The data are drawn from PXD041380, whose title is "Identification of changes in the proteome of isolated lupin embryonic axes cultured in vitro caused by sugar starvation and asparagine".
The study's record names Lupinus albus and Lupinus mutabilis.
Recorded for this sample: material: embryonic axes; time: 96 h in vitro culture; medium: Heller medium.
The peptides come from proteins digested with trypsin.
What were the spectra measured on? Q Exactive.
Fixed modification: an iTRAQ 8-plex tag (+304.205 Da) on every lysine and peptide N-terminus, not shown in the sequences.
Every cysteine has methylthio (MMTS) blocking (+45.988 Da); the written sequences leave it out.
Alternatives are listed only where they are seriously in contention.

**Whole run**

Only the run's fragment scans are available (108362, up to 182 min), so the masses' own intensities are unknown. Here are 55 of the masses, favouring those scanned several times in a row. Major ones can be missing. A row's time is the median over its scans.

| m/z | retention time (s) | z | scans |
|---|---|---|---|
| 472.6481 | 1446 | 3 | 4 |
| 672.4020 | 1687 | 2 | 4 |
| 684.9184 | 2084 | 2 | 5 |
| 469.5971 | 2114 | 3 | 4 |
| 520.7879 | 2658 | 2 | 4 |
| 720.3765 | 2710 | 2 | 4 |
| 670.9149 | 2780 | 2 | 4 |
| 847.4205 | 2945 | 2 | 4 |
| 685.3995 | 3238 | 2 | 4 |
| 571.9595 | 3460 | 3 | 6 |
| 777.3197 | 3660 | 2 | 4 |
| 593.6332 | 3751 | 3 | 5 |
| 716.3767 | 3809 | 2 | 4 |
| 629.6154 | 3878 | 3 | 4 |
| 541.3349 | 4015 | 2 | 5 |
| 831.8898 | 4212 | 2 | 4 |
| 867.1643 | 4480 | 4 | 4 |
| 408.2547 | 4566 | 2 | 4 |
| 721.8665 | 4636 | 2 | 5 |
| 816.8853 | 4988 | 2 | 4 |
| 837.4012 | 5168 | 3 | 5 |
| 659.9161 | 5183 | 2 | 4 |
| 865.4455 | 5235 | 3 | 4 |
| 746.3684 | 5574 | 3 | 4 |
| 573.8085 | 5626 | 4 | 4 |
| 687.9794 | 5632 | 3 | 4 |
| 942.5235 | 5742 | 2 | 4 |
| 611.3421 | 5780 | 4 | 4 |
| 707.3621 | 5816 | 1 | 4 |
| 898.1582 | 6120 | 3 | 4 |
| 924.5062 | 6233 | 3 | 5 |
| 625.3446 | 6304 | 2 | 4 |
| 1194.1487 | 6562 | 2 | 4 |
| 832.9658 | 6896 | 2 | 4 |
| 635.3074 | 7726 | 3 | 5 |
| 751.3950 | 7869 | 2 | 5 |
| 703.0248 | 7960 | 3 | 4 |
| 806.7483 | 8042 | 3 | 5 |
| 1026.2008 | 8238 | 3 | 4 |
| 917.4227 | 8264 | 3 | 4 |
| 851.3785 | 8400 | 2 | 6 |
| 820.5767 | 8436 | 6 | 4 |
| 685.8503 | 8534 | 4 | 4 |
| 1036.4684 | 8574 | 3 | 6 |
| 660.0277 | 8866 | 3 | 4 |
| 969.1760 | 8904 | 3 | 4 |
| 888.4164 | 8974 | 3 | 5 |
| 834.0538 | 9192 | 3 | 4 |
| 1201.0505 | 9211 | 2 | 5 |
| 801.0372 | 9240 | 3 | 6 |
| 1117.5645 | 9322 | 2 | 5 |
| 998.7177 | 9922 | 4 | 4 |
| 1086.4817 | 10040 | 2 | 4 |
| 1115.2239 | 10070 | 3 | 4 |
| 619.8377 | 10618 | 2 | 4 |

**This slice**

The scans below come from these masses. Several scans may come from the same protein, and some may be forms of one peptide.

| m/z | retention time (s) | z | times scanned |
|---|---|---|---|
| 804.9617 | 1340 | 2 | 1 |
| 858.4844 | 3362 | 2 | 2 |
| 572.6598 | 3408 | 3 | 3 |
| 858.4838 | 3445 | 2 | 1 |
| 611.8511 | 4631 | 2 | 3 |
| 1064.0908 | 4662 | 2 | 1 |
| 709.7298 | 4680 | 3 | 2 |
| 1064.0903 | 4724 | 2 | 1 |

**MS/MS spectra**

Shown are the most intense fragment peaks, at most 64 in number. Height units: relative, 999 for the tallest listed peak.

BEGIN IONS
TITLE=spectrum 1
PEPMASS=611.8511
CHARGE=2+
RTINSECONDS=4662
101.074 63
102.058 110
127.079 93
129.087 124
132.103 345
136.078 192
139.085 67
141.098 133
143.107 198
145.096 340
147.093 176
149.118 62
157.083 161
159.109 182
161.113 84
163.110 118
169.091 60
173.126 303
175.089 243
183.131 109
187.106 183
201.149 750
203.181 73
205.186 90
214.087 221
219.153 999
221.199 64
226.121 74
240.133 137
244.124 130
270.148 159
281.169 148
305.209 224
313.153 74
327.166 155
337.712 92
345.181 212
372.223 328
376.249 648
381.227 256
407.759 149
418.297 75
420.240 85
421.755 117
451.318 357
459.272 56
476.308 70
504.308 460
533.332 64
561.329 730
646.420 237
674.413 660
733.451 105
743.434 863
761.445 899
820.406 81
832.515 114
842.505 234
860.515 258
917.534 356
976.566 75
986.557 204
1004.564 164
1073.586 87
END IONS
Suggested sequence: AQGISVGSSL
Conf.: 0.50
Lower-ranked matches: AQGLSVGSSL (prob. 0.50)
Source protein: Phosphoglycerate kinase (Lalb_Chr25g0284531, A0A6A4MZ63, Lupinus albus)
Ion assignments (first sequence): 132.103 [y1], 376.249 [b1], 504.308 [b2], 561.329 [b3], 674.413 [b4], 761.445 [b5], 860.515 [b6], 917.534 [b7], 1004.564 [b8], 743.434 [b5-H2O], 842.505 [b6-H2O], 986.557 [b8-H2O], 1073.586 [b9-H2O], 476.308 [a2], 533.332 [a3], 646.420 [a4], 733.451 [a5], 832.515 [a6], 976.566 [a8], 187.106 [internal SV]

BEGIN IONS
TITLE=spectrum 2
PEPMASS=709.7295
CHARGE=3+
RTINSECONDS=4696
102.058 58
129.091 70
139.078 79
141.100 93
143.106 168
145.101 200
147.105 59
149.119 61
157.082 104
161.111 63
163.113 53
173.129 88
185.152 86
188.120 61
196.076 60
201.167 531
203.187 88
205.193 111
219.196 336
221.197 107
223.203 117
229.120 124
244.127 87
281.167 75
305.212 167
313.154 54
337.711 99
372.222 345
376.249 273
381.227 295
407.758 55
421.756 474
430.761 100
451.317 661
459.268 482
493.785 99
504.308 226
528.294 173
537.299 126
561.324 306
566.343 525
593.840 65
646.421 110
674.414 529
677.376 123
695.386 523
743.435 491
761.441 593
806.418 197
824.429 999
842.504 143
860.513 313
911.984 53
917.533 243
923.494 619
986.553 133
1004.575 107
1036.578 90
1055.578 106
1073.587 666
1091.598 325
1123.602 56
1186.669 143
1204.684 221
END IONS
Suggested sequence: AQGISVGSSLVEEDK
Conf.: 0.50
Lower-ranked matches: AQGLSVGSSLVEEDK (prob. 0.50)
Source protein: Phosphoglycerate kinase (Lalb_Chr25g0284531, A0A6A4MZ63, Lupinus albus)
Ion assignments (first sequence): 451.317 [y1], 566.343 [y2], 695.386 [y3], 824.429 [y4], 923.494 [y5], 1036.578 [y6], 1123.602 [y7], 376.249 [b1], 504.308 [b2], 561.324 [b3], 674.414 [b4], 761.441 [b5], 860.513 [b6], 917.533 [b7], 1004.575 [b8], 1091.598 [b9], 1204.684 [b10], 677.376 [y3-H2O], 806.418 [y4-H2O], 743.435 [b5-H2O], 842.504 [b6-H2O], 986.553 [b8-H2O], 1073.587 [b9-H2O], 1186.669 [b10-H2O], 646.421 [a4], 244.127 [internal SVG], 305.212 [intact tag]

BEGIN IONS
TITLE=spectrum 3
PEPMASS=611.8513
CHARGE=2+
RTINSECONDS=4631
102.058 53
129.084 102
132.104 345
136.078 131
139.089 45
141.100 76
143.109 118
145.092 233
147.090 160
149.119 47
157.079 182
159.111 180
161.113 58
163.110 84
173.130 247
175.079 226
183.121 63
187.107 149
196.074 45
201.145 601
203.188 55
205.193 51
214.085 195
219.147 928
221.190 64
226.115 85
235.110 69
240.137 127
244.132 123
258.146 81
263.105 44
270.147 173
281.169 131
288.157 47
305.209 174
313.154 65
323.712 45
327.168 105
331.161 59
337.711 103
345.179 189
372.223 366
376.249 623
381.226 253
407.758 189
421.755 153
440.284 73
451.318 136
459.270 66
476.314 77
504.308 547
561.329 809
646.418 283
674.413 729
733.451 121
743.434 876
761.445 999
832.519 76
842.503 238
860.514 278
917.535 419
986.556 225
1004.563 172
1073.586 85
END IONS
Suggested sequence: AQGISVGSSL
Conf.: 0.50
Lower-ranked matches: AQGLSVGSSL (prob. 0.50)
Source protein: Phosphoglycerate kinase (Lalb_Chr25g0284531, A0A6A4MZ63, Lupinus albus)
Ion assignments (first sequence): 376.249 [b1], 504.308 [b2], 561.329 [b3], 674.413 [b4], 761.445 [b5], 860.514 [b6], 917.535 [b7], 1004.563 [b8], 288.157 [y3-H2O], 345.179 [y4-H2O], 743.434 [b5-H2O], 842.503 [b6-H2O], 986.556 [b8-H2O], 1073.586 [b9-H2O], 476.314 [a2], 646.418 [a4], 733.451 [a5], 832.519 [a6], 159.111 [internal SV-CO], 187.107 [internal SV], 258.146 [internal GIS], 331.161 [internal SVGS]

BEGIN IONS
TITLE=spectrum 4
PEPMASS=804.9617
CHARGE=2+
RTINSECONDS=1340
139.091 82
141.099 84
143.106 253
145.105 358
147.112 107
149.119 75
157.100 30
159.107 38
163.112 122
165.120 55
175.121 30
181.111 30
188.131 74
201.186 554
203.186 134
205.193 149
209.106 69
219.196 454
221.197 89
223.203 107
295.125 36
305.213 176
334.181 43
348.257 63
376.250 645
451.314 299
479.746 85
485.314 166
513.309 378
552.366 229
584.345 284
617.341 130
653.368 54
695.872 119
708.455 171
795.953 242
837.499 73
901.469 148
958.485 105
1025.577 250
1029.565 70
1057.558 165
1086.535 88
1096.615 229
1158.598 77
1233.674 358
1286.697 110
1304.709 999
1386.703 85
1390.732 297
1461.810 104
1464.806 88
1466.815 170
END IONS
Suggested sequence: AHASTEGVTK
Conf.: 0.99
Source protein: Phosphoglycerate kinase (Lalb_Chr25g0284531, A0A6A4MZ63, Lupinus albus)
Ion assignments: 451.314 [y1], 552.366 [y2], 708.455 [y4], 837.499 [y5], 1025.577 [y7], 1096.615 [y8], 1233.674 [y9], 617.341 [y9 2+], 376.250 [b1], 513.309 [b2], 584.345 [b3], 901.469 [b6], 958.485 [b7], 479.746 [b7 2+], 1057.558 [b8], 1158.598 [b9], 653.368 [b4-H2O], 348.257 [a1], 485.314 [a2], 1029.565 [a8], 795.953 [precursor-H2O 2+], 305.213 [intact tag]

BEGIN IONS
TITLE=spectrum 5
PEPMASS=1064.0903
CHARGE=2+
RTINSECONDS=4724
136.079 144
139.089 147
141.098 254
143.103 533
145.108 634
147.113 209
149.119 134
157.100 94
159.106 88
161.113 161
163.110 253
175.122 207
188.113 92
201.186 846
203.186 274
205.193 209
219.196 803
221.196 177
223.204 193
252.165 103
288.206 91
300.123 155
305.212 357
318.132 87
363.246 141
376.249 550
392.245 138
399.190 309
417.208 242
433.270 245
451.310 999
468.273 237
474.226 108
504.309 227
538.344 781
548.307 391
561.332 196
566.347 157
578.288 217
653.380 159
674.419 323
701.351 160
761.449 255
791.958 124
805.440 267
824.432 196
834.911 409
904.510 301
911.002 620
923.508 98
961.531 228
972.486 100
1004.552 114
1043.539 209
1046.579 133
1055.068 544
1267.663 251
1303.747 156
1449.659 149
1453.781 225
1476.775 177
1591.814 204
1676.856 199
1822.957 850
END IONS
Suggested sequence: AQGISVGSSLVEEDK
Conf.: 0.50
Lower-ranked matches: AQGLSVGSSLVEEDK (prob. 0.50)
Source protein: Phosphoglycerate kinase (Lalb_Chr25g0284531, A0A6A4MZ63, Lupinus albus)
Ion assignments (first sequence): 451.310 [y1], 566.347 [y2], 824.432 [y4], 923.508 [y5], 1267.663 [y9], 1453.781 [y11], 376.249 [b1], 504.309 [b2], 561.332 [b3], 674.419 [b4], 761.449 [b5], 1004.552 [b8], 1303.747 [b11], 1676.856 [b14], 1055.068 [precursor-H2O 2+], 305.212 [intact tag]

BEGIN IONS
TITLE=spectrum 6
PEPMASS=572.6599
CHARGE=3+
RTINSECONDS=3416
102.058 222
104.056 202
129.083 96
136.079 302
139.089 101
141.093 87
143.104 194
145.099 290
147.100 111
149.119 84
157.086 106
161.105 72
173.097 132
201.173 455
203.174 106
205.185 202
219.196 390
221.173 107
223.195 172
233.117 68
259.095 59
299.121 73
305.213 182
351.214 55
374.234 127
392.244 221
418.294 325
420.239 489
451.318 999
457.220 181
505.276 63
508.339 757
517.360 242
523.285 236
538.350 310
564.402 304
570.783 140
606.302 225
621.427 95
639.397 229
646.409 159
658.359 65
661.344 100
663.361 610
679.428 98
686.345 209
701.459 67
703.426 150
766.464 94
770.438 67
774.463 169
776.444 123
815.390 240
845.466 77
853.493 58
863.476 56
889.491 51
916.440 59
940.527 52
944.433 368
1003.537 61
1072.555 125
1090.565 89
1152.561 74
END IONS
Suggested sequence: SVGDLSSSDLK
Conf.: 0.99
Source protein: Phosphoglycerate kinase (Lalb_Chr25g0284531, A0A6A4MZ63, Lupinus albus)
Ion assignments: 451.318 [y1], 564.402 [y2], 679.428 [y3], 766.464 [y4], 853.493 [y5], 940.527 [y6], 392.244 [b1], 663.361 [b4], 776.444 [b5], 863.476 [b6], 1152.561 [b9], 845.466 [b6-H2O], 305.213 [intact tag]
Looks chimeric with: SMYEEMTSK (3+, m/z 571.96): 523.285 [b2], 538.350 [y2], 639.397 [y3], 686.345 [b3], 770.438 [y4], 815.390 [b4], 944.433 [b5]

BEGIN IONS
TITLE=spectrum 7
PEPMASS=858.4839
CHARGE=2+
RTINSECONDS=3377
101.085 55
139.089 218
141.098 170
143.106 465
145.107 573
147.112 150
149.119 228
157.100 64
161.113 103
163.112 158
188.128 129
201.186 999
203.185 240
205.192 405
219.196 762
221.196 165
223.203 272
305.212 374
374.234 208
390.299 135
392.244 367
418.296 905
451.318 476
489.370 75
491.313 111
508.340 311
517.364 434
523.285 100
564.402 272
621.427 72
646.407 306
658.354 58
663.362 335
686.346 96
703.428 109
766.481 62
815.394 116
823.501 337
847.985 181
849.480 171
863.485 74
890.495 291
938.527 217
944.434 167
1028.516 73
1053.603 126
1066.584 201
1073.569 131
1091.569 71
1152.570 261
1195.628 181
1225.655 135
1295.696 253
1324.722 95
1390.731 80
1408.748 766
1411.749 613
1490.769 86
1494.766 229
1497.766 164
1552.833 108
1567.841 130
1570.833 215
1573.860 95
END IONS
Same neutral mass as scan 6, at another charge. The peaks in common include scan 6's b1, b4, b6, b9, y1 and y2.
Suggested sequence: SVGDLSSSDLK
Conf.: 0.99
Source protein: Phosphoglycerate kinase (Lalb_Chr25g0284531, A0A6A4MZ63, Lupinus albus)
Ion assignments: 451.318 [y1], 564.402 [y2], 1053.603 [y7], 1225.655 [y9], 1324.722 [y10], 392.244 [b1], 491.313 [b2], 663.362 [b4], 863.485 [b6], 1152.570 [b9], 849.480 [precursor-H2O 2+], 305.212 [intact tag]
Looks chimeric with: SMYEEMTSK (2+, m/z 857.43): 523.285 [b2], 686.346 [b3], 815.394 [b4], 944.434 [b5], 1028.516 [y6]

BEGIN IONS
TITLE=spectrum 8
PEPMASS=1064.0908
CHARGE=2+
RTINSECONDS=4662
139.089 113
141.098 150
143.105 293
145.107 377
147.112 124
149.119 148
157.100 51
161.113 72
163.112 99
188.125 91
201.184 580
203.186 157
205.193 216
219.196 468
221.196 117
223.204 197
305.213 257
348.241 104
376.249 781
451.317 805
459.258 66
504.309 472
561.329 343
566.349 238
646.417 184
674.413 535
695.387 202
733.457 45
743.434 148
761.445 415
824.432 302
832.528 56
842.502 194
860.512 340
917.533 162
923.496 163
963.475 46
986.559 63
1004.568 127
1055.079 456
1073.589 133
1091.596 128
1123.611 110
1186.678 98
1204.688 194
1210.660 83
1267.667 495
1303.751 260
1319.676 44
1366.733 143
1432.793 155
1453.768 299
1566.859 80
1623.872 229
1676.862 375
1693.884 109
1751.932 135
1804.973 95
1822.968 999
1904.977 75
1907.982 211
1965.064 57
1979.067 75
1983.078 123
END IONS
Suggested sequence: AQGISVGSSLVEEDK
Conf.: 0.50
Lower-ranked matches: AQGLSVGSSLVEEDK (prob. 0.50)
Source protein: Phosphoglycerate kinase (Lalb_Chr25g0284531, A0A6A4MZ63, Lupinus albus)
Ion assignments (first sequence): 451.317 [y1], 566.349 [y2], 695.387 [y3], 824.432 [y4], 923.496 [y5], 1123.611 [y7], 1267.667 [y9], 1366.733 [y10], 1453.768 [y11], 1566.859 [y12], 1623.872 [y13], 1751.932 [y14], 376.249 [b1], 504.309 [b2], 561.329 [b3], 674.413 [b4], 761.445 [b5], 860.512 [b6], 917.533 [b7], 1004.568 [b8], 1091.596 [b9], 1204.688 [b10], 1303.751 [b11], 1432.793 [b12], 1676.862 [b14], 743.434 [b5-H2O], 842.502 [b6-H2O], 986.559 [b8-H2O], 1073.589 [b9-H2O], 1186.678 [b10-H2O], 646.417 [a4], 1055.079 [precursor-H2O 2+], 305.213 [intact tag]

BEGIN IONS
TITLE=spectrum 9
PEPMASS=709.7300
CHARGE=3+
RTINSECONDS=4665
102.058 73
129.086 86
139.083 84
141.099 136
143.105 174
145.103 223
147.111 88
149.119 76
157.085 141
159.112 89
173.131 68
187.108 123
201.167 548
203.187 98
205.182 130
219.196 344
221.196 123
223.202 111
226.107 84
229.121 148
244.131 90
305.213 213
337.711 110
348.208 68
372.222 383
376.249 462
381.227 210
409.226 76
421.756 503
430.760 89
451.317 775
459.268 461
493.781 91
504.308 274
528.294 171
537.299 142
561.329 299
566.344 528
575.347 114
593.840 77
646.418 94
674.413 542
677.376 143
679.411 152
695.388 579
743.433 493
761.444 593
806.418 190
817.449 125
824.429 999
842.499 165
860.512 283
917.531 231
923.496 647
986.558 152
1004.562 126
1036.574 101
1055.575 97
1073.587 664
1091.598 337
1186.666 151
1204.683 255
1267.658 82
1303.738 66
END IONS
Suggested sequence: AQGISVGSSLVEEDK
Conf.: 0.50
Lower-ranked matches: AQGLSVGSSLVEEDK (prob. 0.50)
Source protein: Phosphoglycerate kinase (Lalb_Chr25g0284531, A0A6A4MZ63, Lupinus albus)
Ion assignments (first sequence): 451.317 [y1], 566.344 [y2], 695.388 [y3], 824.429 [y4], 923.496 [y5], 1036.574 [y6], 1267.658 [y9], 376.249 [b1], 504.308 [b2], 561.329 [b3], 674.413 [b4], 761.444 [b5], 860.512 [b6], 917.531 [b7], 1004.562 [b8], 1091.598 [b9], 1204.683 [b10], 1303.738 [b11], 677.376 [y3-H2O], 806.418 [y4-H2O], 743.433 [b5-H2O], 842.499 [b6-H2O], 986.558 [b8-H2O], 1073.587 [b9-H2O], 1186.666 [b10-H2O], 646.418 [a4], 159.112 [internal SV-CO], 187.108 [internal SV], 305.213 [intact tag]

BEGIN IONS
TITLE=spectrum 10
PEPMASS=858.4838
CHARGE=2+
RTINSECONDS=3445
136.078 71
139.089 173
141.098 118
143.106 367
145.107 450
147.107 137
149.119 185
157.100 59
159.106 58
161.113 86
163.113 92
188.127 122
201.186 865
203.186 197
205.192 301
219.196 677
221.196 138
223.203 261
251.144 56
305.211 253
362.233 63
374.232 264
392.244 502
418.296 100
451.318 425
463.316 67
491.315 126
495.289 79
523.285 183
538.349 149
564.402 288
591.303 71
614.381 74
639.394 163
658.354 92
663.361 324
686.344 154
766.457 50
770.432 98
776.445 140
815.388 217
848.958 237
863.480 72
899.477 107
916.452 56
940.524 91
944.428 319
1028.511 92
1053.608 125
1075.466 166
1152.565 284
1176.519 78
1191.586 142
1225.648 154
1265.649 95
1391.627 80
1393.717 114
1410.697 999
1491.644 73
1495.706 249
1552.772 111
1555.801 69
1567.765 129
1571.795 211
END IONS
The same precursor as scan 7. Recurring here: that scan's b2, b4, b6, b9, y1, y2, y7 and y9.
Suggested sequence: SVGDLSSSDLK
Conf.: 0.99
Source protein: Phosphoglycerate kinase (Lalb_Chr25g0284531, A0A6A4MZ63, Lupinus albus)
Ion assignments: 451.318 [y1], 564.402 [y2], 766.457 [y4], 940.524 [y6], 1053.608 [y7], 1225.648 [y9], 392.244 [b1], 491.315 [b2], 663.361 [b4], 776.445 [b5], 863.480 [b6], 1152.565 [b9], 1265.649 [b10], 463.316 [a2], 305.211 [intact tag]
Looks chimeric with: SMYEEMTSK (2+, m/z 857.43): 523.285 [b2], 538.349 [y2], 639.394 [y3], 686.344 [b3], 770.432 [y4], 815.388 [b4], 899.477 [y5], 944.428 [b5], 1075.466 [b6], 1176.519 [b7], 1191.586 [y7]

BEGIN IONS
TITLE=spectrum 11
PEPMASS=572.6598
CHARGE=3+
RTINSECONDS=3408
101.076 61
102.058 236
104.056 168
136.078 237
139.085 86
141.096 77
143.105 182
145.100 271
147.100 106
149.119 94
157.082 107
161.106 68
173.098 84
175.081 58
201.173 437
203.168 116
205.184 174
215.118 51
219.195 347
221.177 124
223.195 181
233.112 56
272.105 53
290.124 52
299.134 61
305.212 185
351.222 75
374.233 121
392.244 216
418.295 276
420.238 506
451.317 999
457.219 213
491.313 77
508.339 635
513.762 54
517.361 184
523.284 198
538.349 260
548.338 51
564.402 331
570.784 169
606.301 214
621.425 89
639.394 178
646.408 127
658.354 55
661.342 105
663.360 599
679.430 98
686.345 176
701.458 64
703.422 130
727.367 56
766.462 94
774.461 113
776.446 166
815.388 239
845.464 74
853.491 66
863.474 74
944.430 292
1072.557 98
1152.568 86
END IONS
Same precursor as scan 6 and at about the same time. The peaks in common include that scan's b5, b6, b9, y1, y2, y3, y4 and y5.
Suggested sequence: SVGDLSSSDLK
Conf.: 0.99
Source protein: Phosphoglycerate kinase (Lalb_Chr25g0284531, A0A6A4MZ63, Lupinus albus)
Ion assignments: 451.317 [y1], 564.402 [y2], 679.430 [y3], 766.462 [y4], 853.491 [y5], 392.244 [b1], 491.313 [b2], 548.338 [b3], 663.360 [b4], 776.446 [b5], 863.474 [b6], 1152.568 [b9], 845.464 [b6-H2O], 305.212 [intact tag]
Looks chimeric with: SMYEEMTSK (3+, m/z 571.96): 523.284 [b2], 538.349 [y2], 639.394 [y3], 686.345 [b3], 815.388 [b4], 944.430 [b5]

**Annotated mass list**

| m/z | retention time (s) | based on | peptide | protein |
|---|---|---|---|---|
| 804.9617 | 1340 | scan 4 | AHASTEGVTK | Phosphoglycerate kinase (A0A6A4MZ63) |
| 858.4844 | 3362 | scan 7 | SVGDLSSSDLK | Phosphoglycerate kinase (A0A6A4MZ63) |
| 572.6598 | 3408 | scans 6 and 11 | SVGDLSSSDLK | Phosphoglycerate kinase (A0A6A4MZ63) |
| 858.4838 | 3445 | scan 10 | SVGDLSSSDLK | Phosphoglycerate kinase (A0A6A4MZ63) |
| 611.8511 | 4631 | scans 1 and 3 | AQGISVGSSL (I or L uncertain) | Phosphoglycerate kinase (A0A6A4MZ63) |
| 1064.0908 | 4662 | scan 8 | AQGISVGSSLVEEDK (I or L uncertain) | Phosphoglycerate kinase (A0A6A4MZ63) |
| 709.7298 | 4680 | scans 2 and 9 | AQGISVGSSLVEEDK (I or L uncertain) | Phosphoglycerate kinase (A0A6A4MZ63) |
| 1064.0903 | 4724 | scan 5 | AQGISVGSSLVEEDK (I or L uncertain) | Phosphoglycerate kinase (A0A6A4MZ63) |

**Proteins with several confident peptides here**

- Scans 1, 2, 3, 4, 5, 6, 7, 8, 9, 10 and 11: 4 peptides of Phosphoglycerate kinase (Lalb_Chr25g0284531, A0A6A4MZ63, Lupinus albus). These scans cover residues 84-94, 234-243 and 311-325 of its 484 residues.